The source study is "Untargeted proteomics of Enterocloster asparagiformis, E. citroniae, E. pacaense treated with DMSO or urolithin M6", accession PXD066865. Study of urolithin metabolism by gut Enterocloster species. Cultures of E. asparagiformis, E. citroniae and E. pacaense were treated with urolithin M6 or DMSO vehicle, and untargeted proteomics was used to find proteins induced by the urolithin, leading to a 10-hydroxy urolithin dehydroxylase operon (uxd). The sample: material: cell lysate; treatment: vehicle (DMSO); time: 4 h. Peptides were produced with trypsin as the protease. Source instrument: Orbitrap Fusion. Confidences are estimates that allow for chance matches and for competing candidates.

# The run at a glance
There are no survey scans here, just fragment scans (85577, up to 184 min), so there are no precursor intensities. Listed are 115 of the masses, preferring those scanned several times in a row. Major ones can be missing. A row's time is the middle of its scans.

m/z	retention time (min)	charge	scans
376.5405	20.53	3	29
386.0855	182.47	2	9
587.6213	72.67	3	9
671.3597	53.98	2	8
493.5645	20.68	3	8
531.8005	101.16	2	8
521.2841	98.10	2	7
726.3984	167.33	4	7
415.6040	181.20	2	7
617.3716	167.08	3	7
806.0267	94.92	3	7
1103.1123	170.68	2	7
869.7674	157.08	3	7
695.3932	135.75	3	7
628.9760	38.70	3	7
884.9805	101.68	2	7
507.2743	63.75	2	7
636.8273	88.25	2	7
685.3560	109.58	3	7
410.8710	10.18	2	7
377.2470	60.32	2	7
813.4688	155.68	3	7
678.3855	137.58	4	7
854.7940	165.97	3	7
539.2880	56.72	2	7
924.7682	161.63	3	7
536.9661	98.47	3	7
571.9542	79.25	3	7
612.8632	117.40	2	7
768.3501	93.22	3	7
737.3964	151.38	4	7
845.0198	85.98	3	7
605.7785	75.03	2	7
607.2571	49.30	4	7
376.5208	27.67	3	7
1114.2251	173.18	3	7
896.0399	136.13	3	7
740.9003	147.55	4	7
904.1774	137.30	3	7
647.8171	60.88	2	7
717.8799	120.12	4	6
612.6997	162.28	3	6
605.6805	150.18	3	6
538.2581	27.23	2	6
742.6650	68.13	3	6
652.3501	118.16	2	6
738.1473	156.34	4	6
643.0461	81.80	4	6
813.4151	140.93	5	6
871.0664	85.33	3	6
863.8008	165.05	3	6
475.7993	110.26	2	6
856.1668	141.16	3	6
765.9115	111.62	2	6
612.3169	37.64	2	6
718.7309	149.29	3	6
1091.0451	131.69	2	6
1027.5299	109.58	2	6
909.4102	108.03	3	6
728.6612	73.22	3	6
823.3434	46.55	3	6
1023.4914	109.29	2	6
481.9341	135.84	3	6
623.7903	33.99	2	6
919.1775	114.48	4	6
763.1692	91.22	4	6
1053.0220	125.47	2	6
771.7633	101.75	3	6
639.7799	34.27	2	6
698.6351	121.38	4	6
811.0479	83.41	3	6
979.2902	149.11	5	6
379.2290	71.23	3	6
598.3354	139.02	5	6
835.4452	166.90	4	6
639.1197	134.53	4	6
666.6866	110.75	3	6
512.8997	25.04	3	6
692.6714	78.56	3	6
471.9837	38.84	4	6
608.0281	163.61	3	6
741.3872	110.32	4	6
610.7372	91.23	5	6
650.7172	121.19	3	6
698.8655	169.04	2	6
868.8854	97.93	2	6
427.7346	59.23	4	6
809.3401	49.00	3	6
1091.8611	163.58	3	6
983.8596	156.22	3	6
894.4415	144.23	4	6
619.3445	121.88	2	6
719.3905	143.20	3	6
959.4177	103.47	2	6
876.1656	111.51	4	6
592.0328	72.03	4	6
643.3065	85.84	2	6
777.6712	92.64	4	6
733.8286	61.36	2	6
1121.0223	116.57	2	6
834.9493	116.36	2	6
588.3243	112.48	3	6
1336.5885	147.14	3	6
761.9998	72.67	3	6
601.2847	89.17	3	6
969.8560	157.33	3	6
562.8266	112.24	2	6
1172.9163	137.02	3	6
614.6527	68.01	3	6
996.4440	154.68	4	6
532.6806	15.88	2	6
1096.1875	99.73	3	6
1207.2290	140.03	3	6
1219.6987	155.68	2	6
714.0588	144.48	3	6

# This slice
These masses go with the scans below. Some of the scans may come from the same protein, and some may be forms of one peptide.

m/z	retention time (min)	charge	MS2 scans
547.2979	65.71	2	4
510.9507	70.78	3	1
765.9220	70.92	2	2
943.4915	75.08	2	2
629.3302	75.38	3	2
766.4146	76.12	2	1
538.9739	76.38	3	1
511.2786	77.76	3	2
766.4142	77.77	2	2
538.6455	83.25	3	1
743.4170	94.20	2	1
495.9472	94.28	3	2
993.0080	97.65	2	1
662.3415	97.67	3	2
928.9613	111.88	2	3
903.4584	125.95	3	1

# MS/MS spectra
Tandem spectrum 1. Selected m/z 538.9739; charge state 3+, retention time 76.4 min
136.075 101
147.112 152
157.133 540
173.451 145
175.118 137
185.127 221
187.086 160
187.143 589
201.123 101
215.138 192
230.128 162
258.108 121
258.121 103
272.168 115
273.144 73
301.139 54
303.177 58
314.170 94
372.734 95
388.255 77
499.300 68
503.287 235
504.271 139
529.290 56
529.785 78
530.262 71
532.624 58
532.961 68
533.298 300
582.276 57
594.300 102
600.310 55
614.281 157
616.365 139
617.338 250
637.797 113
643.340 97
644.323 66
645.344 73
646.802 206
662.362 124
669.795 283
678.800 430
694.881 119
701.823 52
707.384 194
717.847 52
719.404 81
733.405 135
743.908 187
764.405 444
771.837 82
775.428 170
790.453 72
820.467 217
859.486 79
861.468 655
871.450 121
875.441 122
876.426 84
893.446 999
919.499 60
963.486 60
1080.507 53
Best hit: KGNTELLDKIN[+0.9840]GALK
Reliability: 95%
Could also be: none
From: Polar amino acid transport system substrate-binding protein (ABID13_003438, A0A3E2VPV0, Enterocloster citroniae)
Peak identities:
136.075 101 none
147.112 152 y1
157.133 540 none
173.451 145 none
175.118 137 none
185.127 221 none
187.086 160 none
187.143 589 none
201.123 101 none
215.138 192 none
230.128 162 none
258.108 121 none
258.121 103 none
272.168 115 a3
273.144 73 none
301.139 54 none
303.177 58 none
314.170 94 none
372.734 95 y7(2+)
388.255 77 y4
499.300 68 none
503.287 235 y5
504.271 139 none
529.290 56 none
529.785 78 none
530.262 71 none
532.624 58 none
532.961 68 none
533.298 300 precursor-NH3(3+)
582.276 57 none
594.300 102 none
600.310 55 none
614.281 157 none
616.365 139 y6
617.338 250 none
637.797 113 none
643.340 97 b6
644.323 66 none
645.344 73 none
646.802 206 none
662.362 124 none
669.795 283 none
678.800 430 none
694.881 119 none
701.823 52 none
707.384 194 none
717.847 52 none
719.404 81 none
733.405 135 none
743.908 187 y14(2+)
764.405 444 none
771.837 82 none
775.428 170 none
790.453 72 none
820.467 217 none
859.486 79 y8
861.468 655 none
871.450 121 b8
875.441 122 none
876.426 84 none
893.446 999 none
919.499 60 none
963.486 60 none
1080.507 53 none

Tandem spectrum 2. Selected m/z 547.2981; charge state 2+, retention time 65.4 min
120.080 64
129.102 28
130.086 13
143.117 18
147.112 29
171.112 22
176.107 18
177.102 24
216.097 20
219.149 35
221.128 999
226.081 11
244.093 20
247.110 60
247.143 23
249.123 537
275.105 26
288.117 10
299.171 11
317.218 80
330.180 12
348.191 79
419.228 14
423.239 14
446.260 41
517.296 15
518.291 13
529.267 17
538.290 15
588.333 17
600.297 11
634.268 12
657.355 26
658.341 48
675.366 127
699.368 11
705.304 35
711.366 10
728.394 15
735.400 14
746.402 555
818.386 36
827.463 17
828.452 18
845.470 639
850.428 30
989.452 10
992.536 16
Best hit: TFVAQTEGLK
Reliability: 99%
Could also be: none
From: Polar amino acid transport system substrate-binding protein (ABID13_003438, A0A3E2VPV0, Enterocloster citroniae)
Peak identities:
120.080 64 immonium F
129.102 28 y1-H2O
130.086 13 y1-NH3
143.117 18 internal VA-CO
147.112 29 y1
171.112 22 internal VA
176.107 18 none
177.102 24 none
216.097 20 none
219.149 35 internal FV-CO
221.128 999 a2
226.081 11 none
244.093 20 none
247.110 60 none
247.143 23 internal FV
249.123 537 b2
275.105 26 none
288.117 10 internal TEG
299.171 11 internal VAQ
317.218 80 y3
330.180 12 b3-H2O
348.191 79 b3
419.228 14 b4
423.239 14 y8(2+)
446.260 41 y4
517.296 15 none
518.291 13 none
529.267 17 none
538.290 15 precursor-H2O(2+)
588.333 17 none
600.297 11 none
634.268 12 none
657.355 26 y6-H2O
658.341 48 y6-NH3
675.366 127 y6
699.368 11 none
705.304 35 none
711.366 10 none
728.394 15 y7-H2O
735.400 14 none
746.402 555 y7
818.386 36 none
827.463 17 y8-H2O
828.452 18 none
845.470 639 y8
850.428 30 none
989.452 10 none
992.536 16 y9
Probably co-isolated: NEDFAAEVAK (2+), giving b2 244.093, y5 517.296, y6 588.333, y7 735.400, y8 850.428

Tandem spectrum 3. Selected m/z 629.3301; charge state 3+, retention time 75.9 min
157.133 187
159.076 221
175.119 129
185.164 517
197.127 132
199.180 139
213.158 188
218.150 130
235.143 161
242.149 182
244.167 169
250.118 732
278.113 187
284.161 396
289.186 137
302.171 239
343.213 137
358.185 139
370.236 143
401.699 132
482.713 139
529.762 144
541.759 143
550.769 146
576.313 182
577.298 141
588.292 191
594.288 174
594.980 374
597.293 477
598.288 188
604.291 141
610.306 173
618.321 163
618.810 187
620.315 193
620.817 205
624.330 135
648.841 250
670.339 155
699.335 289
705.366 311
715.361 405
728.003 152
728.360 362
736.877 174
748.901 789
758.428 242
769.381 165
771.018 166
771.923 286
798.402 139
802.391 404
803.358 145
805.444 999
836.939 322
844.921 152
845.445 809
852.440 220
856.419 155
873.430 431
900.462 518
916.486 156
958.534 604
Best hit: VIVKEDSEIASPDDLAGK
Reliability: 90%
Could also be: none
From: Polar amino acid transport system substrate-binding protein (ABID13_003438, A0A3E2VPV0, Enterocloster citroniae)
Peak identities:
157.133 187 none
159.076 221 none
175.119 129 none
185.164 517 a2
197.127 132 none
199.180 139 none
213.158 188 b2
218.150 130 none
235.143 161 none
242.149 182 none
244.167 169 none
250.118 732 none
278.113 187 none
284.161 396 none
289.186 137 none
302.171 239 none
343.213 137 none
358.185 139 y7(2+)
370.236 143 none
401.699 132 y8(2+)
482.713 139 none
529.762 144 none
541.759 143 none
550.769 146 none
576.313 182 none
577.298 141 b11-H2O(2+)
588.292 191 none
594.288 174 none
594.980 374 none
597.293 477 none
598.288 188 none
604.291 141 none
610.306 173 none
618.321 163 none
618.810 187 none
620.315 193 none
620.817 205 none
624.330 135 none
648.841 250 none
670.339 155 none
699.335 289 none
705.366 311 none
715.361 405 y7
728.003 152 none
728.360 362 none
736.877 174 none
748.901 789 none
758.428 242 none
769.381 165 none
771.018 166 none
771.923 286 none
798.402 139 none
802.391 404 y8
803.358 145 none
805.444 999 none
836.939 322 none
844.921 152 none
845.445 809 none
852.440 220 none
856.419 155 none
873.430 431 y9
900.462 518 b8
916.486 156 none
958.534 604 none

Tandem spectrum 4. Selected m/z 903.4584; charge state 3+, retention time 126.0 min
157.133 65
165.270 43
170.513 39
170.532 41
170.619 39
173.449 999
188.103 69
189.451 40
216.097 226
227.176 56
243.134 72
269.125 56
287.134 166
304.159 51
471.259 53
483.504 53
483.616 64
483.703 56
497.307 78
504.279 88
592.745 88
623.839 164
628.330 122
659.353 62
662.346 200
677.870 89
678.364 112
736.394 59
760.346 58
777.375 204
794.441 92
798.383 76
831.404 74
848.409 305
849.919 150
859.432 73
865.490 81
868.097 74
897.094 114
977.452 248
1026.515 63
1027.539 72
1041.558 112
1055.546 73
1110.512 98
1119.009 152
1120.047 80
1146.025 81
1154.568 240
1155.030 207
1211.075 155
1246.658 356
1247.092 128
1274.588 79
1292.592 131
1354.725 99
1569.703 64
Best hit: IVGVQLGTTGDIYVSDLEADGTTVER
Reliability: 90%
Could also be: none
From: Polar amino acid transport system substrate-binding protein (ABID13_003438, A0A3E2VPV0, Enterocloster citroniae)
Peak identities:
157.133 65 none
165.270 43 none
170.513 39 none
170.532 41 none
170.619 39 none
173.449 999 none
188.103 69 none
189.451 40 none
216.097 226 none
227.176 56 none
243.134 72 none
269.125 56 none
287.134 166 y2-NH3
304.159 51 y2
471.259 53 none
483.504 53 none
483.616 64 none
483.703 56 none
497.307 78 b5
504.279 88 y4
592.745 88 none
623.839 164 none
628.330 122 none
659.353 62 none
662.346 200 y6
677.870 89 none
678.364 112 none
736.394 59 none
760.346 58 y7-NH3
777.375 204 y7
794.441 92 none
798.383 76 none
831.404 74 none
848.409 305 y8
849.919 150 none
859.432 73 none
865.490 81 none
868.097 74 none
897.094 114 none
977.452 248 y9
1026.515 63 none
1027.539 72 none
1041.558 112 b11
1055.546 73 none
1110.512 98 none
1119.009 152 none
1120.047 80 none
1146.025 81 none
1154.568 240 none
1155.030 207 none
1211.075 155 y23-H2O(2+)
1246.658 356 none
1247.092 128 none
1274.588 79 y12-H2O
1292.592 131 y12
1354.725 99 none
1569.703 64 none

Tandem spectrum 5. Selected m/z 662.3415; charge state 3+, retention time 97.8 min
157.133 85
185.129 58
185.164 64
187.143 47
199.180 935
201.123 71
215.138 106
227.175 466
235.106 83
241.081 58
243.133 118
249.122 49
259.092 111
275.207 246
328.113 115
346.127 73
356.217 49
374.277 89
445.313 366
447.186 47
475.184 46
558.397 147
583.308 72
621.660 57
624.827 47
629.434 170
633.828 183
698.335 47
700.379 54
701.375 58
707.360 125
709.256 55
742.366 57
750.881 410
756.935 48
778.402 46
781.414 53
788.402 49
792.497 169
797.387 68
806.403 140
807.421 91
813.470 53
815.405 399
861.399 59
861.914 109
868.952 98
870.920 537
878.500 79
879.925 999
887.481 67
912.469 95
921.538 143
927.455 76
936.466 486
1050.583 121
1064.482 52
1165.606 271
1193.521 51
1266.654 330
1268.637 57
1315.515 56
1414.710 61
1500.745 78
Best hit: ILEESFTDEEYAIAVKK
Reliability: 99%
Could also be: none
From: Polar amino acid transport system substrate-binding protein (ABID13_003438, A0A3E2VPV0, Enterocloster citroniae)
Peak identities:
157.133 85 internal AI-CO
185.129 58 internal AI
185.164 64 none
187.143 47 none
199.180 935 a2
201.123 71 none
215.138 106 internal LE-CO
227.175 466 b2
235.106 83 internal SF
241.081 58 internal EE-H2O
243.133 118 internal LE
249.122 49 internal FT
259.092 111 internal EE
275.207 246 y2
328.113 115 internal EES-H2O
346.127 73 internal EES
356.217 49 b3
374.277 89 y3
445.313 366 y4
447.186 47 none
475.184 46 none
558.397 147 y5
583.308 72 y10(2+)
621.660 57 none
624.827 47 y11-H2O(2+)
629.434 170 y6
633.828 183 y11(2+)
698.335 47 none
700.379 54 none
701.375 58 none
707.360 125 y12(2+)
709.256 55 none
742.366 57 y13-NH3(2+)
750.881 410 y13(2+)
756.935 48 none
778.402 46 none
781.414 53 none
788.402 49 none
792.497 169 y7
797.387 68 none
806.403 140 y14-H2O(2+)
807.421 91 none
813.470 53 none
815.405 399 y14(2+)
861.399 59 none
861.914 109 none
868.952 98 none
870.920 537 y15-H2O(2+)
878.500 79 none
879.925 999 y15(2+)
887.481 67 none
912.469 95 none
921.538 143 y8
927.455 76 y16-H2O(2+)
936.466 486 y16(2+)
1050.583 121 y9
1064.482 52 b9
1165.606 271 y10
1193.521 51 b10
1266.654 330 y11
1268.637 57 none
1315.515 56 none
1414.710 61 none
1500.745 78 y13

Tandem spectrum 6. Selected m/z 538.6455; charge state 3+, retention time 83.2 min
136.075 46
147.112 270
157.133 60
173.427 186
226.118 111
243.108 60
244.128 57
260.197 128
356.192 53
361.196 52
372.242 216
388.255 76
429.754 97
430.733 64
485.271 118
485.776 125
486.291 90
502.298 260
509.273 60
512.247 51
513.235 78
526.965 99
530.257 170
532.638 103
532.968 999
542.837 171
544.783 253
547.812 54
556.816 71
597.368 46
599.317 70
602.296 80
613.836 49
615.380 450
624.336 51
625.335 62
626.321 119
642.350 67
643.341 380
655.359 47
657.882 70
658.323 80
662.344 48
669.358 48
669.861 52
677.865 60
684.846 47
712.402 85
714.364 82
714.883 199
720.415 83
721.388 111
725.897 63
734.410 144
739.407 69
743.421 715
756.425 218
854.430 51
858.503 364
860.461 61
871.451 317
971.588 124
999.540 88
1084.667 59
Relative to scan 1, the neutral mass is about 0.99 Da lighter. Recurring here: that scan's b6, b8, y1 and y4. Shifted by that mass, divided by the ion's charge: that scan's y5 to 502.298, y6 to 615.380, y7(2+) to 372.242, y8 to 858.503, y14(2+) to 743.421.
Best hit: KGNTELLDKINGALK
Reliability: 99%
Could also be: none
From: Polar amino acid transport system substrate-binding protein (ABID13_003438, A0A3E2VPV0, Enterocloster citroniae)
Peak identities:
136.075 46 none
147.112 270 y1
157.133 60 none
173.427 186 none
226.118 111 none
243.108 60 internal NGA
244.128 57 internal DK
260.197 128 y2
356.192 53 internal INGA
361.196 52 none
372.242 216 y7(2+)
388.255 76 y4
429.754 97 y8(2+)
430.733 64 none
485.271 118 y5-NH3
485.776 125 none
486.291 90 y9(2+)
502.298 260 y5
509.273 60 none
512.247 51 b5-H2O
513.235 78 b5-NH3
526.965 99 none
530.257 170 b5
532.638 103 precursor-H2O(3+)
532.968 999 precursor-NH3(3+)
542.837 171 y10(2+)
544.783 253 none
547.812 54 b10-H2O(2+)
556.816 71 b10(2+)
597.368 46 none
599.317 70 none
602.296 80 none
613.836 49 b11(2+)
615.380 450 y6
624.336 51 none
625.335 62 b6-H2O
626.321 119 b6-NH3
642.350 67 b12(2+)
643.341 380 b6
655.359 47 none
657.882 70 y12(2+)
658.323 80 none
662.344 48 none
669.358 48 b13-NH3(2+)
669.861 52 b13-NH3(2+) iso1
677.865 60 b13(2+)
684.846 47 none
712.402 85 none
714.364 82 none
714.883 199 none
720.415 83 none
721.388 111 none
725.897 63 b14-NH3(2+)
734.410 144 b14(2+)
739.407 69 b7-NH3
743.421 715 y14(2+)
756.425 218 b7
854.430 51 b8-NH3
858.503 364 y8
860.461 61 none
871.451 317 b8
971.588 124 y9
999.540 88 b9
1084.667 59 y10

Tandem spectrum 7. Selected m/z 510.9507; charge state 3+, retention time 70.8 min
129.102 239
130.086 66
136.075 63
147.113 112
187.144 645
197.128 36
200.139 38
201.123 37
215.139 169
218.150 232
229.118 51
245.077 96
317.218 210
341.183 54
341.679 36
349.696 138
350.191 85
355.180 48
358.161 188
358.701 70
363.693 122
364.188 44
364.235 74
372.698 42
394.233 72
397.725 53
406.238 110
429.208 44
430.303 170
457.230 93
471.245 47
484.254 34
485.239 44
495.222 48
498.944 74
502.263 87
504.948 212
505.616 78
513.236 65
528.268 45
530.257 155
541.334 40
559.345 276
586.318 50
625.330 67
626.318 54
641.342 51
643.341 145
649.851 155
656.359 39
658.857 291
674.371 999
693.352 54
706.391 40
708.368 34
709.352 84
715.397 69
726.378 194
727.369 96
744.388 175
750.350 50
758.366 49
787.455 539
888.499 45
Best hit: TLKENGTLDEIVAK
Reliability: 99%
Could also be: none
From: Polar amino acid transport system substrate-binding protein (ABID13_003438, A0A3E2VPV0, Enterocloster citroniae)
Peak identities:
129.102 239 y1-H2O
130.086 66 y1-NH3
136.075 63 none
147.113 112 y1
187.144 645 a2
197.128 36 b2-H2O
200.139 38 y2-H2O
201.123 37 y2-NH3
215.139 169 b2
218.150 232 y2
229.118 51 internal LD
245.077 96 internal DE
317.218 210 y3
341.183 54 none
341.679 36 none
349.696 138 none
350.191 85 none
355.180 48 none
358.161 188 internal LDE
358.701 70 none
363.693 122 b7-H2O(2+)
364.188 44 b7-NH3(2+)
364.235 74 none
372.698 42 b7(2+)
394.233 72 y7(2+)
397.725 53 none
406.238 110 none
429.208 44 internal KENG
430.303 170 y4
457.230 93 internal DEIV
471.245 47 internal LDEI
484.254 34 none
485.239 44 none
495.222 48 none
498.944 74 none
502.263 87 none
504.948 212 precursor-H2O(3+)
505.616 78 none
513.236 65 none
528.268 45 none
530.257 155 none
541.334 40 y5-H2O
559.345 276 y5
586.318 50 b5
625.330 67 b6-H2O
626.318 54 b6-NH3
641.342 51 none
643.341 145 b6
649.851 155 y12-H2O(2+)
656.359 39 y6-H2O
658.857 291 y12(2+)
674.371 999 y6
693.352 54 none
706.391 40 y13-H2O(2+)
708.368 34 none
709.352 84 none
715.397 69 y13(2+)
726.378 194 b7-H2O
727.369 96 none
744.388 175 b7
750.350 50 none
758.366 49 none
787.455 539 y7
888.499 45 y8

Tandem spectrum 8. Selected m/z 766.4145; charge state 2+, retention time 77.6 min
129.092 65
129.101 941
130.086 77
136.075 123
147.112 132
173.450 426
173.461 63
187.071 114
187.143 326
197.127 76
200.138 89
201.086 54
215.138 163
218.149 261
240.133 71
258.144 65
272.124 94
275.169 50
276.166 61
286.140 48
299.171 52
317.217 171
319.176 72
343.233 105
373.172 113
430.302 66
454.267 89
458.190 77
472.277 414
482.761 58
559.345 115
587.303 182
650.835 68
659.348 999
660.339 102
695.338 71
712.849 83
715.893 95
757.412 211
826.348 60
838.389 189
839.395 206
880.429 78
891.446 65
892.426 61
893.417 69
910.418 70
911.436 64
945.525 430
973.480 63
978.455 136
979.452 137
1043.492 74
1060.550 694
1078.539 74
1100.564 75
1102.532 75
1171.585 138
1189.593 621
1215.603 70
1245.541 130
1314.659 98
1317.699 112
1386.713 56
Against scan 7, this peptide measures about 0.98 Da heavier. Recurring here: scan 7's b2, y1, y2, y3, y4 and y5. Shifted by that mass, divided by the ion's charge: scan 7's b5 to 587.303, y12(2+) to 659.348, y13(2+) to 715.893.
Best hit: TLKEN[+0.9840]GTLDEIVAK
Reliability: 99%
Could also be: none
From: Polar amino acid transport system substrate-binding protein (ABID13_003438, A0A3E2VPV0, Enterocloster citroniae)
Peak identities:
129.092 65 none
129.101 941 y1-H2O
130.086 77 y1-NH3
136.075 123 none
147.112 132 y1
173.450 426 none
173.461 63 none
187.071 114 none
187.143 326 a2
197.127 76 b2-H2O
200.138 89 y2-H2O
201.086 54 none
215.138 163 b2
218.149 261 y2
240.133 71 internal KE-H2O
258.144 65 internal KE
272.124 94 none
275.169 50 none
276.166 61 none
286.140 48 none
299.171 52 none
317.217 171 y3
319.176 72 none
343.233 105 b3
373.172 113 internal KEN[+0.9840]
430.302 66 y4
454.267 89 b4-H2O
458.190 77 none
472.277 414 b4
482.761 58 none
559.345 115 y5
587.303 182 b5
650.835 68 y12-NH3(2+)
659.348 999 y12(2+)
660.339 102 none
695.338 71 none
712.849 83 none
715.893 95 y13(2+)
757.412 211 precursor-H2O(2+)
826.348 60 none
838.389 189 none
839.395 206 none
880.429 78 none
891.446 65 none
892.426 61 none
893.417 69 none
910.418 70 none
911.436 64 none
945.525 430 y9
973.480 63 b9
978.455 136 none
979.452 137 none
1043.492 74 none
1060.550 694 y10
1078.539 74 none
1100.564 75 none
1102.532 75 b10
1171.585 138 y11-H2O
1189.593 621 y11
1215.603 70 b11
1245.541 130 none
1314.659 98 b12
1317.699 112 y12
1386.713 56 none

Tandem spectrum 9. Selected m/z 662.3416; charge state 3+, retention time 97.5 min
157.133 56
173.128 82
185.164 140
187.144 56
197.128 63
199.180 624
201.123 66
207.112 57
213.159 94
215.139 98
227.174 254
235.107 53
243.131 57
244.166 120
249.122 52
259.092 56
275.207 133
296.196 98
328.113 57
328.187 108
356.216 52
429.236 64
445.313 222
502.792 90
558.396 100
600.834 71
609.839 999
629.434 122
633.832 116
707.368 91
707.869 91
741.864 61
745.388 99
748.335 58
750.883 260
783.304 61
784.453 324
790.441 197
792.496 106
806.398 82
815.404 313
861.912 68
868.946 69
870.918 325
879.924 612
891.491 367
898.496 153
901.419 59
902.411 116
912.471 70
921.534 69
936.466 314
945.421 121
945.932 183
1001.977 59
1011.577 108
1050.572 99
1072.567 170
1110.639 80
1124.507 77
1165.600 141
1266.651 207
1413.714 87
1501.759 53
Same precursor as scan 5 and at about the same time. Shared peaks include scan 5's y10, y11, y11(2+), y12(2+), y13(2+), y14(2+), y15(2+) and y16(2+).
Best hit: ILEESFTDEEYAIAVKK
Reliability: 99%
Could also be: none
From: Polar amino acid transport system substrate-binding protein (ABID13_003438, A0A3E2VPV0, Enterocloster citroniae)
Peak identities:
157.133 56 none
173.128 82 none
185.164 140 none
187.144 56 none
197.128 63 none
199.180 624 a2
201.123 66 none
207.112 57 internal SF-CO
213.159 94 none
215.139 98 internal LE-CO
227.174 254 b2
235.107 53 internal SF
243.131 57 internal LE
244.166 120 none
249.122 52 internal FT
259.092 56 internal EE
275.207 133 y2
296.196 98 none
328.113 57 none
328.187 108 none
356.216 52 b3
429.236 64 none
445.313 222 y4
502.792 90 none
558.396 100 y5
600.834 71 none
609.839 999 none
629.434 122 y6
633.832 116 y11(2+)
707.368 91 y12(2+)
707.869 91 y12(2+) iso1
741.864 61 none
745.388 99 none
748.335 58 none
750.883 260 y13(2+)
783.304 61 none
784.453 324 none
790.441 197 none
792.496 106 y7
806.398 82 y14-H2O(2+)
815.404 313 y14(2+)
861.912 68 none
868.946 69 none
870.918 325 y15-H2O(2+)
879.924 612 y15(2+)
891.491 367 none
898.496 153 none
901.419 59 none
902.411 116 none
912.471 70 none
921.534 69 y8
936.466 314 y16(2+)
945.421 121 none
945.932 183 none
1001.977 59 none
1011.577 108 none
1050.572 99 y9
1072.567 170 none
1110.639 80 none
1124.507 77 none
1165.600 141 y10
1266.651 207 y11
1413.714 87 y12
1501.759 53 none

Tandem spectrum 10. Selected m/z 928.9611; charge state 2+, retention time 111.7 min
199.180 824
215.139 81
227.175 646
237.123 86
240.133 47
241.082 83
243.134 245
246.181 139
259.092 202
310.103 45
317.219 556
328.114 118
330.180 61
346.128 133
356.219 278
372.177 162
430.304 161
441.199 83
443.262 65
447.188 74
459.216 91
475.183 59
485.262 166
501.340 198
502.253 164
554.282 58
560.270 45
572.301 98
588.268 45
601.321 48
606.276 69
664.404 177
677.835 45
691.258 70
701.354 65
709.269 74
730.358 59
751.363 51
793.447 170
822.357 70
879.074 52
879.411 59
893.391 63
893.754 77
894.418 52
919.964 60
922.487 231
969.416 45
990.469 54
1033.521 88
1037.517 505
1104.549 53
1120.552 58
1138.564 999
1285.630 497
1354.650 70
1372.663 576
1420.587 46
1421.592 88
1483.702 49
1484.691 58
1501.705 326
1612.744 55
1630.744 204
Relative to scan 5, the neutral mass is about 128.10 Da lighter. The peaks in common include that scan's b2 and b3. Shifted by that mass: that scan's y3 to 246.181 (y2 here), y4 to 317.219 (y3 here), y5 to 430.304 (y4 here), y6 to 501.340 (y5 here), y7 to 664.404 (y6 here).
Best hit: ILEESFTDEEYAIAVK
Reliability: 99%
Could also be: none
From: Polar amino acid transport system substrate-binding protein (ABID13_003438, A0A3E2VPV0, Enterocloster citroniae)
Peak identities:
199.180 824 a2
215.139 81 internal LE-CO
227.175 646 b2
237.123 86 none
240.133 47 none
241.082 83 internal EE-H2O
243.134 245 internal LE
246.181 139 y2
259.092 202 internal EE
310.103 45 none
317.219 556 y3
328.114 118 internal EES-H2O
330.180 61 none
346.128 133 internal EES
356.219 278 b3
372.177 162 internal LEE
430.304 161 y4
441.199 83 none
443.262 65 none
447.188 74 none
459.216 91 none
475.183 59 none
485.262 166 b4
501.340 198 y5
502.253 164 none
554.282 58 b5-H2O
560.270 45 none
572.301 98 b5
588.268 45 none
601.321 48 none
606.276 69 none
664.404 177 y6
677.835 45 y12-H2O(2+)
691.258 70 none
701.354 65 b6-H2O
709.269 74 none
730.358 59 none
751.363 51 y13(2+)
793.447 170 y7
822.357 70 none
879.074 52 none
879.411 59 none
893.391 63 none
893.754 77 none
894.418 52 none
919.964 60 precursor-H2O(2+)
922.487 231 y8
969.416 45 none
990.469 54 none
1033.521 88 none
1037.517 505 y9
1104.549 53 none
1120.552 58 y10-H2O
1138.564 999 y10
1285.630 497 y11
1354.650 70 y12-H2O
1372.663 576 y12
1420.587 46 none
1421.592 88 none
1483.702 49 y13-H2O
1484.691 58 y13-NH3
1501.705 326 y13
1612.744 55 y14-H2O
1630.744 204 y14

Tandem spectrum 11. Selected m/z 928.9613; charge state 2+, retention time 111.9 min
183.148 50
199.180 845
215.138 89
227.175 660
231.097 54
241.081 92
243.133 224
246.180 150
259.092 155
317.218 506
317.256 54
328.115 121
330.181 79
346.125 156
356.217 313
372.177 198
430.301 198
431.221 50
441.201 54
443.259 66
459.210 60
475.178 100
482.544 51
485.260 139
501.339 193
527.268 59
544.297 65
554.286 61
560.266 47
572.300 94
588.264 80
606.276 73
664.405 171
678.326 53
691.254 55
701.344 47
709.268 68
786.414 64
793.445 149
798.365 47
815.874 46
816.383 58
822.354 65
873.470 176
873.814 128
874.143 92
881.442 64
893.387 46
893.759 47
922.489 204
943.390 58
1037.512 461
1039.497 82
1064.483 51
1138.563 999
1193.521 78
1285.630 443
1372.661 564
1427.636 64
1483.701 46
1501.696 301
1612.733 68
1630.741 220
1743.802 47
The same precursor as scan 10 and at about the same time. The peaks in common include scan 10's y7, y8, y9, y10, y11, y12, y13 and y14.
Best hit: ILEESFTDEEYAIAVK
Reliability: 99%
Could also be: none
From: Polar amino acid transport system substrate-binding protein (ABID13_003438, A0A3E2VPV0, Enterocloster citroniae)
Peak identities:
183.148 50 none
199.180 845 a2
215.138 89 internal LE-CO
227.175 660 b2
231.097 54 internal EE-CO
241.081 92 internal EE-H2O
243.133 224 internal LE
246.180 150 y2
259.092 155 internal EE
317.218 506 y3
317.256 54 none
328.115 121 internal EES-H2O
330.181 79 none
346.125 156 internal EES
356.217 313 b3
372.177 198 internal LEE
430.301 198 y4
431.221 50 none
441.201 54 none
443.259 66 none
459.210 60 internal LEES
475.178 100 none
482.544 51 none
485.260 139 b4
501.339 193 y5
527.268 59 none
544.297 65 none
554.286 61 b5-H2O
560.266 47 none
572.300 94 none
588.264 80 none
606.276 73 none
664.405 171 y6
678.326 53 y12-NH3(2+)
691.254 55 none
701.344 47 b6-H2O
709.268 68 none
786.414 64 none
793.445 149 y7
798.365 47 none
815.874 46 y14(2+)
816.383 58 y14(2+) iso1
822.354 65 none
873.470 176 none
873.814 128 none
874.143 92 none
881.442 64 none
893.387 46 none
893.759 47 none
922.489 204 y8
943.390 58 none
1037.512 461 y9
1039.497 82 none
1064.483 51 b9
1138.563 999 y10
1193.521 78 b10
1285.630 443 y11
1372.661 564 y12
1427.636 64 b12
1483.701 46 y13-H2O
1501.696 301 y13
1612.733 68 y14-H2O
1630.741 220 y14
1743.802 47 none

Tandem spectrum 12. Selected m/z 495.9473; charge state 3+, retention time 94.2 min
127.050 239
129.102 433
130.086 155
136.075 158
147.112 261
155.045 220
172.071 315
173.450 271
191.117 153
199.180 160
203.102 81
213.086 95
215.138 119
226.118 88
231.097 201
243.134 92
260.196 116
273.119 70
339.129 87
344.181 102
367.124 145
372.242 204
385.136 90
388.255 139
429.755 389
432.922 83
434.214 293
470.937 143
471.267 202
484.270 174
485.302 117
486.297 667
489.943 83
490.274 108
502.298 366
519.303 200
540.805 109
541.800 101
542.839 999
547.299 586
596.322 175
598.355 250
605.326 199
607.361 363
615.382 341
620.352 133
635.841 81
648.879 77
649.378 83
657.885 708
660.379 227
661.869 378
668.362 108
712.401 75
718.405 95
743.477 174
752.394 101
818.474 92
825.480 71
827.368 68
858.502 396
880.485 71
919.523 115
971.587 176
Compared with scan 6, this peptide measures about 128.09 Da lighter. Shared peaks include scan 6's y6, y7(2+), y8, y8(2+), y9, y9(2+), y10(2+) and y12(2+).
Best hit: GNTELLDKINGALK
Reliability: 99%
Could also be: none
From: Polar amino acid transport system substrate-binding protein (ABID13_003438, A0A3E2VPV0, Enterocloster citroniae)
Peak identities:
127.050 239 none
129.102 433 y1-H2O
130.086 155 y1-NH3
136.075 158 none
147.112 261 y1
155.045 220 b2-NH3
172.071 315 b2
173.450 271 none
191.117 153 none
199.180 160 none
203.102 81 internal TE-CO
213.086 95 internal TE-H2O
215.138 119 internal EL-CO
226.118 88 none
231.097 201 internal TE
243.134 92 internal EL
260.196 116 y2
273.119 70 b3
339.129 87 none
344.181 102 internal TEL
367.124 145 none
372.242 204 y7(2+)
385.136 90 b4-NH3
388.255 139 y4
429.755 389 y8(2+)
432.922 83 none
434.214 293 none
470.937 143 none
471.267 202 none
484.270 174 none
485.302 117 none
486.297 667 y9(2+)
489.943 83 precursor-H2O(3+)
490.274 108 precursor-NH3(3+)
502.298 366 y5
519.303 200 none
540.805 109 none
541.800 101 none
542.839 999 y10(2+)
547.299 586 none
596.322 175 none
598.355 250 y6-NH3
605.326 199 none
607.361 363 y11(2+)
615.382 341 y6
620.352 133 none
635.841 81 none
648.879 77 y12-H2O(2+)
649.378 83 y12-H2O(2+) iso1
657.885 708 y12(2+)
660.379 227 none
661.869 378 none
668.362 108 none
712.401 75 none
718.405 95 none
743.477 174 y7
752.394 101 none
818.474 92 none
825.480 71 none
827.368 68 none
858.502 396 y8
880.485 71 none
919.523 115 none
971.587 176 y9

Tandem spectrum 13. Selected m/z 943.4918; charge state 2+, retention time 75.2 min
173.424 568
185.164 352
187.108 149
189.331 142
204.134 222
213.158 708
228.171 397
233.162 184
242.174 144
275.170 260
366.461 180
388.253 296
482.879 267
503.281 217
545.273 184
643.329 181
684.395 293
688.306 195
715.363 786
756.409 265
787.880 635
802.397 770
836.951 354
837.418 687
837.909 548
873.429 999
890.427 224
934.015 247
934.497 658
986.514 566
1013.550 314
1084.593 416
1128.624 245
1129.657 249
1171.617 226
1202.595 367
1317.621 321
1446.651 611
The same neutral mass as scan 3, at another charge. The peaks in common include scan 3's b2, y7, y8 and y9.
Best hit: VIVKEDSEIASPDDLAGK
Reliability: 99%
Could also be: none
From: Polar amino acid transport system substrate-binding protein (ABID13_003438, A0A3E2VPV0, Enterocloster citroniae)
Peak identities:
173.424 568 none
185.164 352 a2
187.108 149 y2-NH3
189.331 142 none
204.134 222 y2
213.158 708 b2
228.171 397 internal VK
233.162 184 none
242.174 144 none
275.170 260 y3
366.461 180 none
388.253 296 y4
482.879 267 none
503.281 217 y5
545.273 184 none
643.329 181 none
684.395 293 b6
688.306 195 none
715.363 786 y7
756.409 265 none
787.880 635 y15(2+)
802.397 770 y8
836.951 354 none
837.418 687 y16(2+)
837.909 548 none
873.429 999 y9
890.427 224 none
934.015 247 none
934.497 658 precursor-H2O(2+)
986.514 566 y10
1013.550 314 b9
1084.593 416 b10
1128.624 245 none
1129.657 249 none
1171.617 226 b11
1202.595 367 y12
1317.621 321 y13
1446.651 611 y14

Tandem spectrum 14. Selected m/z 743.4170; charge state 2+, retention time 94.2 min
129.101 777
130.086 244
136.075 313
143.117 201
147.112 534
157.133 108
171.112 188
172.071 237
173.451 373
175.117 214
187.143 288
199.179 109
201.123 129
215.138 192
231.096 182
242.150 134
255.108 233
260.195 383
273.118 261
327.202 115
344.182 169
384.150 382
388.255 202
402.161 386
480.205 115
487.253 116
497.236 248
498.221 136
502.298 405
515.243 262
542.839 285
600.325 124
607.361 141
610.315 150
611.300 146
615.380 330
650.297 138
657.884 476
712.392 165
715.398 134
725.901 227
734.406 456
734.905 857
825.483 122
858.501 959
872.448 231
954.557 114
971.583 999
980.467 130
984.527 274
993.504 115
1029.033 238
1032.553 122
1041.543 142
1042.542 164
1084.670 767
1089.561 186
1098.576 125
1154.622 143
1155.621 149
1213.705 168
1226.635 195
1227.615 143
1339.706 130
The same neutral mass as scan 12, at another charge and at about the same time. Recurring here: that scan's y4, y5, y6, y8, y9, y10(2+), y11(2+) and y12(2+).
Best hit: GNTELLDKINGALK
Reliability: 99%
Could also be: none
From: Polar amino acid transport system substrate-binding protein (ABID13_003438, A0A3E2VPV0, Enterocloster citroniae)
Peak identities:
129.101 777 y1-H2O
130.086 244 y1-NH3
136.075 313 none
143.117 201 none
147.112 534 y1
157.133 108 none
171.112 188 none
172.071 237 b2
173.451 373 none
175.117 214 none
187.143 288 none
199.179 109 none
201.123 129 none
215.138 192 none
231.096 182 internal TE
242.150 134 internal GAL
255.108 233 b3-H2O
260.195 383 y2
273.118 261 b3
327.202 115 none
344.182 169 internal TEL
384.150 382 b4-H2O
388.255 202 y4
402.161 386 b4
480.205 115 none
487.253 116 a5
497.236 248 b5-H2O
498.221 136 b5-NH3
502.298 405 y5
515.243 262 b5
542.839 285 y10(2+)
600.325 124 none
607.361 141 y11(2+)
610.315 150 b6-H2O
611.300 146 b6-NH3
615.380 330 y6
650.297 138 none
657.884 476 y12(2+)
712.392 165 none
715.398 134 none
725.901 227 none
734.406 456 precursor-H2O(2+)
734.905 857 precursor-NH3(2+)
825.483 122 none
858.501 959 y8
872.448 231 none
954.557 114 y9-NH3
971.583 999 y9
980.467 130 none
984.527 274 b9
993.504 115 none
1029.033 238 none
1032.553 122 none
1041.543 142 none
1042.542 164 none
1084.670 767 y10
1089.561 186 none
1098.576 125 b10
1154.622 143 none
1155.621 149 none
1213.705 168 y11
1226.635 195 b12
1227.615 143 none
1339.706 130 b13

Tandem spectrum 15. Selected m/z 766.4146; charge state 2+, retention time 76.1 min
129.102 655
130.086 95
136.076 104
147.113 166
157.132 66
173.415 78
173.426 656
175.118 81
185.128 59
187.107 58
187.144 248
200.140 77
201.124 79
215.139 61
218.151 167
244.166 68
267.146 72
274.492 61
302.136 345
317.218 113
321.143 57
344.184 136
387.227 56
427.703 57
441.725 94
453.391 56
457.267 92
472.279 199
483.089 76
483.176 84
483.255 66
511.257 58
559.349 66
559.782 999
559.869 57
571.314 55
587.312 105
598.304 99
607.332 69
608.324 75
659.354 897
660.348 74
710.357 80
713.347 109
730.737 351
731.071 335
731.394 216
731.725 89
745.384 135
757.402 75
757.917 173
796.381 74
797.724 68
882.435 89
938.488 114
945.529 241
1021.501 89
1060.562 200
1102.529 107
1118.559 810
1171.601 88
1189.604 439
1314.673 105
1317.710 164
Same precursor as scan 8, but 2 min earlier. Shared peaks include scan 8's y2, y3, y5, y9, y10, y11, y12 and y12(2+).
Best hit: TLKEN[+0.9840]GTLDEIVAK
Reliability: 99%
Could also be: none
From: Polar amino acid transport system substrate-binding protein (ABID13_003438, A0A3E2VPV0, Enterocloster citroniae)
Peak identities:
129.102 655 y1-H2O
130.086 95 y1-NH3
136.076 104 none
147.113 166 y1
157.132 66 none
173.415 78 none
173.426 656 none
175.118 81 none
185.128 59 none
187.107 58 none
187.144 248 a2
200.140 77 y2-H2O
201.124 79 y2-NH3
215.139 61 b2
218.151 167 y2
244.166 68 none
267.146 72 none
274.492 61 none
302.136 345 none
317.218 113 y3
321.143 57 none
344.184 136 none
387.227 56 none
427.703 57 none
441.725 94 none
453.391 56 none
457.267 92 none
472.279 199 b4
483.089 76 none
483.176 84 none
483.255 66 none
511.257 58 none
559.349 66 y5
559.782 999 none
559.869 57 none
571.314 55 none
587.312 105 b5
598.304 99 none
607.332 69 none
608.324 75 b11(2+)
659.354 897 y12(2+)
660.348 74 none
710.357 80 none
713.347 109 none
730.737 351 none
731.071 335 none
731.394 216 none
731.725 89 none
745.384 135 b7
757.402 75 precursor-H2O(2+)
757.917 173 precursor-NH3(2+)
796.381 74 none
797.724 68 none
882.435 89 none
938.488 114 none
945.529 241 y9
1021.501 89 none
1060.562 200 y10
1102.529 107 b10
1118.559 810 none
1171.601 88 y11-H2O
1189.604 439 y11
1314.673 105 b12
1317.710 164 y12

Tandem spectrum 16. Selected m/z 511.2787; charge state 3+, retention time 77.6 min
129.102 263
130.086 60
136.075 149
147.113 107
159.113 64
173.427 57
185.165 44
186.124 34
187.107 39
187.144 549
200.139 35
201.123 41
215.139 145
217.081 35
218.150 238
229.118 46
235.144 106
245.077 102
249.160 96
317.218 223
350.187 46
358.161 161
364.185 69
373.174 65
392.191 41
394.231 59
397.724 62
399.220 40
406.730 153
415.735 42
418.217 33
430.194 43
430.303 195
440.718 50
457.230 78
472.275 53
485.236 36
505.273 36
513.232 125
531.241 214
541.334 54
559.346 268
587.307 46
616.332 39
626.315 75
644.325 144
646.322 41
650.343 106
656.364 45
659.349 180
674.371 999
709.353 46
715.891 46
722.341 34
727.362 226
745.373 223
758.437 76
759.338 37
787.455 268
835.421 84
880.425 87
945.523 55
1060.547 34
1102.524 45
The same neutral mass as scan 8, at another charge and at about the same time. Recurring here: scan 8's y2, y3, y4, y5, y9, y10, y12(2+) and y13(2+).
Best hit: TLKEN[+0.9840]GTLDEIVAK
Reliability: 99%
Could also be: none
From: Polar amino acid transport system substrate-binding protein (ABID13_003438, A0A3E2VPV0, Enterocloster citroniae)
Peak identities:
129.102 263 y1-H2O
130.086 60 y1-NH3
136.075 149 none
147.113 107 y1
159.113 64 y3(2+)
173.427 57 none
185.165 44 none
186.124 34 none
187.107 39 none
187.144 549 a2
200.139 35 y2-H2O
201.123 41 y2-NH3
215.139 145 b2
217.081 35 internal EN[+0.9840]-CO
218.150 238 y2
229.118 46 internal LD
235.144 106 none
245.077 102 internal EN[+0.9840]
249.160 96 none
317.218 223 y3
350.187 46 none
358.161 161 internal LDE
364.185 69 b7-H2O(2+)
373.174 65 internal KEN[+0.9840]
392.191 41 none
394.231 59 y7(2+)
397.724 62 none
399.220 40 none
406.730 153 none
415.735 42 none
418.217 33 none
430.194 43 internal KEN[+0.9840]G
430.303 195 y4
440.718 50 none
457.230 78 internal DEIV
472.275 53 b4
485.236 36 none
505.273 36 precursor-H2O(3+)
513.232 125 none
531.241 214 none
541.334 54 y5-H2O
559.346 268 y5
587.307 46 b5
616.332 39 a6
626.315 75 b6-H2O
644.325 144 b6
646.322 41 none
650.343 106 y12-H2O(2+)
656.364 45 y6-H2O
659.349 180 y12(2+)
674.371 999 y6
709.353 46 none
715.891 46 y13(2+)
722.341 34 none
727.362 226 b7-H2O
745.373 223 b7
758.437 76 none
759.338 37 none
787.455 268 y7
835.421 84 none
880.425 87 none
945.523 55 y9
1060.547 34 y10
1102.524 45 b10

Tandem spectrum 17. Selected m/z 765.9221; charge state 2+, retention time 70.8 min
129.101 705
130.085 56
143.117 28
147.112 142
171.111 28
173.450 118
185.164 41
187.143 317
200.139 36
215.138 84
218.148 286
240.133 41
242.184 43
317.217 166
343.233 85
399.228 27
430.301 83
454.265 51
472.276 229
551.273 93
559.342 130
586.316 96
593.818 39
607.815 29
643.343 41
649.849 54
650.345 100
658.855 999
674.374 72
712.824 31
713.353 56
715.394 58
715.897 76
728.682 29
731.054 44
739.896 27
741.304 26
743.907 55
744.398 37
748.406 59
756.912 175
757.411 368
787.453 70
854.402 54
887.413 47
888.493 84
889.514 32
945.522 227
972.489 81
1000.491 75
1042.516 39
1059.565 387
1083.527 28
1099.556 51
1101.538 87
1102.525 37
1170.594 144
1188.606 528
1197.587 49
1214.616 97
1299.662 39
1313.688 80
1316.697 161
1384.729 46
Same neutral mass as scan 7, in a different charge state and at about the same time. Recurring here: scan 7's y3, y4, y5, y6, y7, y8, y12(2+) and y13(2+).
Best hit: TLKENGTLDEIVAK
Reliability: 99%
Could also be: none
From: Polar amino acid transport system substrate-binding protein (ABID13_003438, A0A3E2VPV0, Enterocloster citroniae)
Peak identities:
129.101 705 y1-H2O
130.085 56 y1-NH3
143.117 28 internal VA-CO
147.112 142 y1
171.111 28 internal VA
173.450 118 none
185.164 41 none
187.143 317 a2
200.139 36 y2-H2O
215.138 84 b2
218.148 286 y2
240.133 41 none
242.184 43 internal LK
317.217 166 y3
343.233 85 b3
399.228 27 none
430.301 83 y4
454.265 51 b4-H2O
472.276 229 b4
551.273 93 b10(2+)
559.342 130 y5
586.316 96 b5
593.818 39 none
607.815 29 b11(2+)
643.343 41 b6
649.849 54 y12-H2O(2+)
650.345 100 y12-NH3(2+)
658.855 999 y12(2+)
674.374 72 y6
712.824 31 none
713.353 56 none
715.394 58 y13(2+)
715.897 76 y13(2+) iso1
728.682 29 none
731.054 44 none
739.896 27 none
741.304 26 none
743.907 55 none
744.398 37 none
748.406 59 none
756.912 175 precursor-H2O(2+)
757.411 368 precursor-NH3(2+)
787.453 70 y7
854.402 54 none
887.413 47 none
888.493 84 y8
889.514 32 none
945.522 227 y9
972.489 81 b9
1000.491 75 none
1042.516 39 none
1059.565 387 y10
1083.527 28 b10-H2O
1099.556 51 none
1101.538 87 b10
1102.525 37 none
1170.594 144 y11-H2O
1188.606 528 y11
1197.587 49 b11-NH3
1214.616 97 b11
1299.662 39 y12-NH3
1313.688 80 b12
1316.697 161 y12
1384.729 46 b13

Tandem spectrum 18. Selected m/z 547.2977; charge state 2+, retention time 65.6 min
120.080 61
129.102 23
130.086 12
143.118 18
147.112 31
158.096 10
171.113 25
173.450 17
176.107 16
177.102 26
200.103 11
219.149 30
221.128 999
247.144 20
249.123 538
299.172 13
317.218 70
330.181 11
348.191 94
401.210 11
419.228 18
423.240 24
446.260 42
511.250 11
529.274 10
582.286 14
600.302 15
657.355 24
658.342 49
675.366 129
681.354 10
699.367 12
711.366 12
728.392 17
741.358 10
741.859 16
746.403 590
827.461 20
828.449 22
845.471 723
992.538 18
Same precursor as scan 2 and at about the same time. Shared peaks include scan 2's y1, y3, y4, y6, y7, y8, y8(2+) and y9.
Best hit: TFVAQTEGLK
Reliability: 99%
Could also be: none
From: Polar amino acid transport system substrate-binding protein (ABID13_003438, A0A3E2VPV0, Enterocloster citroniae)
Peak identities:
120.080 61 immonium F
129.102 23 y1-H2O
130.086 12 y1-NH3
143.118 18 internal VA-CO
147.112 31 y1
158.096 10 none
171.113 25 internal VA
173.450 17 none
176.107 16 none
177.102 26 none
200.103 11 internal AQ
219.149 30 internal FV-CO
221.128 999 a2
247.144 20 internal FV
249.123 538 b2
299.172 13 internal VAQ
317.218 70 y3
330.181 11 b3-H2O
348.191 94 b3
401.210 11 none
419.228 18 b4
423.240 24 y8(2+)
446.260 42 y4
511.250 11 none
529.274 10 b5-H2O
582.286 14 none
600.302 15 none
657.355 24 y6-H2O
658.342 49 y6-NH3
675.366 129 y6
681.354 10 none
699.367 12 none
711.366 12 none
728.392 17 y7-H2O
741.358 10 none
741.859 16 none
746.403 590 y7
827.461 20 y8-H2O
828.449 22 y8-NH3
845.471 723 y8
992.538 18 y9

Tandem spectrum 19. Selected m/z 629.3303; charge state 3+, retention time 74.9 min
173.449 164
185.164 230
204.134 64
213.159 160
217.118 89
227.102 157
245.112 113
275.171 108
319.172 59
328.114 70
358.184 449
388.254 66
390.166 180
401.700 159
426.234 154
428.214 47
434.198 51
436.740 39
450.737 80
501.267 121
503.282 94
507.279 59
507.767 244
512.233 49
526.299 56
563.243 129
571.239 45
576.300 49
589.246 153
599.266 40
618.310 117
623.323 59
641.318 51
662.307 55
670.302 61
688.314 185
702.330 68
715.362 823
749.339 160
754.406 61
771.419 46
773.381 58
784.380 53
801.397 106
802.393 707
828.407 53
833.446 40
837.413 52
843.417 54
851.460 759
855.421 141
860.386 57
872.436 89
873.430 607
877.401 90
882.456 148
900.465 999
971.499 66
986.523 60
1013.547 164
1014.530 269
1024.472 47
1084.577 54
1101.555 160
The same neutral mass as scan 13, in a different charge state and at about the same time. Shared peaks include that scan's y2, y3, y4, y5, y7, y8, y9 and y16(2+).
Best hit: VIVKEDSEIASPDDLAGK
Reliability: 99%
Could also be: none
From: Polar amino acid transport system substrate-binding protein (ABID13_003438, A0A3E2VPV0, Enterocloster citroniae)
Peak identities:
173.449 164 none
185.164 230 a2
204.134 64 y2
213.159 160 b2
217.118 89 none
227.102 157 none
245.112 113 none
275.171 108 y3
319.172 59 none
328.114 70 internal PDD
358.184 449 y7(2+)
388.254 66 y4
390.166 180 none
401.700 159 y8(2+)
426.234 154 none
428.214 47 y9-H2O(2+)
434.198 51 none
436.740 39 none
450.737 80 b8(2+)
501.267 121 none
503.282 94 y5
507.279 59 b9(2+)
507.767 244 none
512.233 49 internal PDDLA
526.299 56 none
563.243 129 none
571.239 45 none
576.300 49 none
589.246 153 none
599.266 40 none
618.310 117 y6
623.323 59 precursor-H2O(3+)
641.318 51 none
662.307 55 none
670.302 61 none
688.314 185 none
702.330 68 none
715.362 823 y7
749.339 160 none
754.406 61 none
771.419 46 b7
773.381 58 none
784.380 53 y8-H2O
801.397 106 none
802.393 707 y8
828.407 53 y16-H2O(2+)
833.446 40 none
837.413 52 y16(2+)
843.417 54 none
851.460 759 none
855.421 141 y9-H2O
860.386 57 none
872.436 89 none
873.430 607 y9
877.401 90 none
882.456 148 b8-H2O
900.465 999 b8
971.499 66 none
986.523 60 none
1013.547 164 b9
1014.530 269 none
1024.472 47 none
1084.577 54 b10
1101.555 160 none

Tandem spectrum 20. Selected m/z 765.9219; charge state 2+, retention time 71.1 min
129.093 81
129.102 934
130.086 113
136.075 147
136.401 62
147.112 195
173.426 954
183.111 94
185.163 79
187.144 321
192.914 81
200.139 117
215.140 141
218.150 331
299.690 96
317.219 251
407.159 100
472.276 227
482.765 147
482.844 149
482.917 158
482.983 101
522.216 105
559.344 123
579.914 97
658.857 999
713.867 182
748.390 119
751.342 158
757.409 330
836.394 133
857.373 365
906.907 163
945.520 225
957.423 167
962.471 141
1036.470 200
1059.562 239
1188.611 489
The same precursor as scan 17 and at about the same time. The peaks in common include that scan's y1, y2, y3, y5, y9, y10, y11 and y12(2+).
Best hit: TLKENGTLDEIVAK
Reliability: 99%
Could also be: none
From: Polar amino acid transport system substrate-binding protein (ABID13_003438, A0A3E2VPV0, Enterocloster citroniae)
Peak identities:
129.093 81 none
129.102 934 y1-H2O
130.086 113 y1-NH3
136.075 147 none
136.401 62 none
147.112 195 y1
173.426 954 none
183.111 94 none
185.163 79 none
187.144 321 a2
192.914 81 none
200.139 117 y2-H2O
215.140 141 b2
218.150 331 y2
299.690 96 none
317.219 251 y3
407.159 100 none
472.276 227 b4
482.765 147 none
482.844 149 none
482.917 158 none
482.983 101 none
522.216 105 none
559.344 123 y5
579.914 97 none
658.857 999 y12(2+)
713.867 182 none
748.390 119 none
751.342 158 none
757.409 330 precursor-NH3(2+)
836.394 133 none
857.373 365 none
906.907 163 none
945.520 225 y9
957.423 167 none
962.471 141 none
1036.470 200 none
1059.562 239 y10
1188.611 489 y11

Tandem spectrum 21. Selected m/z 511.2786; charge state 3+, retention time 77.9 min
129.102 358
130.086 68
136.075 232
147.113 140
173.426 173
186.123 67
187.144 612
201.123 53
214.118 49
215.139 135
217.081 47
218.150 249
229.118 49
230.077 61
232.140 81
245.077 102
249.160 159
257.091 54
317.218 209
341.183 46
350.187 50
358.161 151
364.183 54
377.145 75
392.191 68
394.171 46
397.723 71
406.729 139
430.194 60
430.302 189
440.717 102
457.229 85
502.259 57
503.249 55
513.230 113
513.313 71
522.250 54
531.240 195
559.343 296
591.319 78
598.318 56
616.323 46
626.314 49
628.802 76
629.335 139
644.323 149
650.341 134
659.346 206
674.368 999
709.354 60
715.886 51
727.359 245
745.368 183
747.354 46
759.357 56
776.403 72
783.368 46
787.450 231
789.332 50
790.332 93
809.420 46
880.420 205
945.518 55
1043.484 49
The same precursor as scan 16 and at about the same time. Shared peaks include that scan's y3, y4, y5, y6, y7, y9, y12(2+) and y13(2+).
Best hit: TLKEN[+0.9840]GTLDEIVAK
Reliability: 95%
Could also be: none
From: Polar amino acid transport system substrate-binding protein (ABID13_003438, A0A3E2VPV0, Enterocloster citroniae)
Peak identities:
129.102 358 y1-H2O
130.086 68 y1-NH3
136.075 232 none
147.113 140 y1
173.426 173 none
186.123 67 none
187.144 612 a2
201.123 53 y2-NH3
214.118 49 none
215.139 135 b2
217.081 47 internal EN[+0.9840]-CO
218.150 249 y2
229.118 49 internal LD
230.077 61 none
232.140 81 none
245.077 102 internal EN[+0.9840]
249.160 159 none
257.091 54 none
317.218 209 y3
341.183 46 none
350.187 50 none
358.161 151 internal LDE
364.183 54 b7-H2O(2+)
377.145 75 none
392.191 68 none
394.171 46 none
397.723 71 none
406.729 139 none
430.194 60 internal KEN[+0.9840]G
430.302 189 y4
440.717 102 none
457.229 85 internal DEIV
502.259 57 none
503.249 55 none
513.230 113 none
513.313 71 none
522.250 54 none
531.240 195 none
559.343 296 y5
591.319 78 none
598.318 56 none
616.323 46 none
626.314 49 b6-H2O
628.802 76 none
629.335 139 none
644.323 149 b6
650.341 134 y12-H2O(2+)
659.346 206 y12(2+)
674.368 999 y6
709.354 60 none
715.886 51 y13(2+)
727.359 245 b7-H2O
745.368 183 b7
747.354 46 none
759.357 56 none
776.403 72 none
783.368 46 none
787.450 231 y7
789.332 50 none
790.332 93 none
809.420 46 none
880.420 205 none
945.518 55 y9
1043.484 49 none

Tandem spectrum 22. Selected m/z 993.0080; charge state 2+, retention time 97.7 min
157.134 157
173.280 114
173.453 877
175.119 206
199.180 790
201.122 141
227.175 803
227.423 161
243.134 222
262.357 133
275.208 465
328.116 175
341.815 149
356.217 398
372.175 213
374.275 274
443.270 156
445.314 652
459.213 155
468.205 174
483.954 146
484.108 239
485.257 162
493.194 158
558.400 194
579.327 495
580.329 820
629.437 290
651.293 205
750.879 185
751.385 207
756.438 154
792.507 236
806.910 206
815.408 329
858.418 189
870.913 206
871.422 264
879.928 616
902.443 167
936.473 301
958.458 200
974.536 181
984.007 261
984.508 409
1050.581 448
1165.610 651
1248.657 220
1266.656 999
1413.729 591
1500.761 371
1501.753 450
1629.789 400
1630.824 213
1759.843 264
The same neutral mass as scan 5, at another charge and at about the same time. Recurring here: scan 5's y9, y10, y11, y13, y13(2+), y14(2+), y15(2+) and y16(2+).
Best hit: ILEESFTDEEYAIAVKK
Reliability: 99%
Could also be: none
From: Polar amino acid transport system substrate-binding protein (ABID13_003438, A0A3E2VPV0, Enterocloster citroniae)
Peak identities:
157.134 157 none
173.280 114 none
173.453 877 none
175.119 206 none
199.180 790 a2
201.122 141 none
227.175 803 b2
227.423 161 none
243.134 222 internal LE
262.357 133 none
275.208 465 y2
328.116 175 none
341.815 149 none
356.217 398 b3
372.175 213 internal LEE
374.275 274 y3
443.270 156 none
445.314 652 y4
459.213 155 internal LEES
468.205 174 none
483.954 146 none
484.108 239 none
485.257 162 b4
493.194 158 internal EESF
558.400 194 y5
579.327 495 none
580.329 820 none
629.437 290 y6
651.293 205 none
750.879 185 y13(2+)
751.385 207 y13(2+) iso1
756.438 154 none
792.507 236 y7
806.910 206 none
815.408 329 y14(2+)
858.418 189 none
870.913 206 y15-H2O(2+)
871.422 264 y15-NH3(2+)
879.928 616 y15(2+)
902.443 167 none
936.473 301 y16(2+)
958.458 200 none
974.536 181 none
984.007 261 precursor-H2O(2+)
984.508 409 precursor-NH3(2+)
1050.581 448 y9
1165.610 651 y10
1248.657 220 y11-H2O
1266.656 999 y11
1413.729 591 y12
1500.761 371 y13
1501.753 450 y13 iso1
1629.789 400 y14
1630.824 213 none
1759.843 264 none

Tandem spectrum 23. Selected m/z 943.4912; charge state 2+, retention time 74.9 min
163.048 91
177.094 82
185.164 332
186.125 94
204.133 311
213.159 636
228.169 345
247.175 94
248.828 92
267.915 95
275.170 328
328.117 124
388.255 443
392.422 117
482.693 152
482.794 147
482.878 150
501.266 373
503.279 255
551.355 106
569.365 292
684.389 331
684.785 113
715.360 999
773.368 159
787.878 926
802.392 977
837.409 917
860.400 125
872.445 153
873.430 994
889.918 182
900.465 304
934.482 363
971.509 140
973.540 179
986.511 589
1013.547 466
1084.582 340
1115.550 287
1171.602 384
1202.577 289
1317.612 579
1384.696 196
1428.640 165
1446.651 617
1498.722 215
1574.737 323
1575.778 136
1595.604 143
The same neutral mass as scan 3, at another charge. Recurring here: that scan's b2, b8, y7, y8 and y9.
Best hit: VIVKEDSEIASPDDLAGK
Reliability: 99%
Could also be: none
From: Polar amino acid transport system substrate-binding protein (ABID13_003438, A0A3E2VPV0, Enterocloster citroniae)
Peak identities:
163.048 91 none
177.094 82 none
185.164 332 a2
186.125 94 none
204.133 311 y2
213.159 636 b2
228.169 345 internal VK
247.175 94 none
248.828 92 none
267.915 95 none
275.170 328 y3
328.117 124 none
388.255 443 y4
392.422 117 none
482.693 152 none
482.794 147 none
482.878 150 none
501.266 373 none
503.279 255 y5
551.355 106 b5-H2O
569.365 292 b5
684.389 331 b6
684.785 113 none
715.360 999 y7
773.368 159 none
787.878 926 y15(2+)
802.392 977 y8
837.409 917 y16(2+)
860.400 125 none
872.445 153 none
873.430 994 y9
889.918 182 none
900.465 304 b8
934.482 363 precursor-H2O(2+)
971.509 140 none
973.540 179 none
986.511 589 y10
1013.547 466 b9
1084.582 340 b10
1115.550 287 y11
1171.602 384 b11
1202.577 289 y12
1317.612 579 y13
1384.696 196 none
1428.640 165 y14-H2O
1446.651 617 y14
1498.722 215 b14
1574.737 323 y15
1575.778 136 none
1595.604 143 none

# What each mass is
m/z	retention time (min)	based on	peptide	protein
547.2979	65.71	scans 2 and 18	TFVAQTEGLK	Polar amino acid transport system substrate-binding protein (A0A3E2VPV0)
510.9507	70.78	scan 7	TLKENGTLDEIVAK	Polar amino acid transport system substrate-binding protein (A0A3E2VPV0)
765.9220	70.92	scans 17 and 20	TLKENGTLDEIVAK	Polar amino acid transport system substrate-binding protein (A0A3E2VPV0)
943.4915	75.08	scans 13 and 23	VIVKEDSEIASPDDLAGK	Polar amino acid transport system substrate-binding protein (A0A3E2VPV0)
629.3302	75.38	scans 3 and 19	VIVKEDSEIASPDDLAGK	Polar amino acid transport system substrate-binding protein (A0A3E2VPV0)
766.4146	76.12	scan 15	TLKEN[+0.9840]GTLDEIVAK	Polar amino acid transport system substrate-binding protein (A0A3E2VPV0)
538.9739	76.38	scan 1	KGNTELLDKIN[+0.9840]GALK	Polar amino acid transport system substrate-binding protein (A0A3E2VPV0)
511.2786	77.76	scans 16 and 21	TLKEN[+0.9840]GTLDEIVAK	Polar amino acid transport system substrate-binding protein (A0A3E2VPV0)
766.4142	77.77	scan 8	TLKEN[+0.9840]GTLDEIVAK	Polar amino acid transport system substrate-binding protein (A0A3E2VPV0)
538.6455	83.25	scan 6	KGNTELLDKINGALK	Polar amino acid transport system substrate-binding protein (A0A3E2VPV0)
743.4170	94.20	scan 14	GNTELLDKINGALK	Polar amino acid transport system substrate-binding protein (A0A3E2VPV0)
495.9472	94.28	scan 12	GNTELLDKINGALK	Polar amino acid transport system substrate-binding protein (A0A3E2VPV0)
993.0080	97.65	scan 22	ILEESFTDEEYAIAVKK	Polar amino acid transport system substrate-binding protein (A0A3E2VPV0)
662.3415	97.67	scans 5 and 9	ILEESFTDEEYAIAVKK	Polar amino acid transport system substrate-binding protein (A0A3E2VPV0)
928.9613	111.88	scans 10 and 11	ILEESFTDEEYAIAVK	Polar amino acid transport system substrate-binding protein (A0A3E2VPV0)
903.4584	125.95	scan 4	IVGVQLGTTGDIYVSDLEADGTTVER	Polar amino acid transport system substrate-binding protein (A0A3E2VPV0)

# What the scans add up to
- Scans 1, 2, 3, 4, 5, 6, 7, 8, 9, 10, 11, 12, 13, 14, 15, 16, 17, 18, 19, 20, 21, 22 and 23: 8 peptides of Polar amino acid transport system substrate-binding protein (ABID13_003438, A0A3E2VPV0, Enterocloster citroniae). These scans cover residues 154-197 and 225-279 of its 284 residues.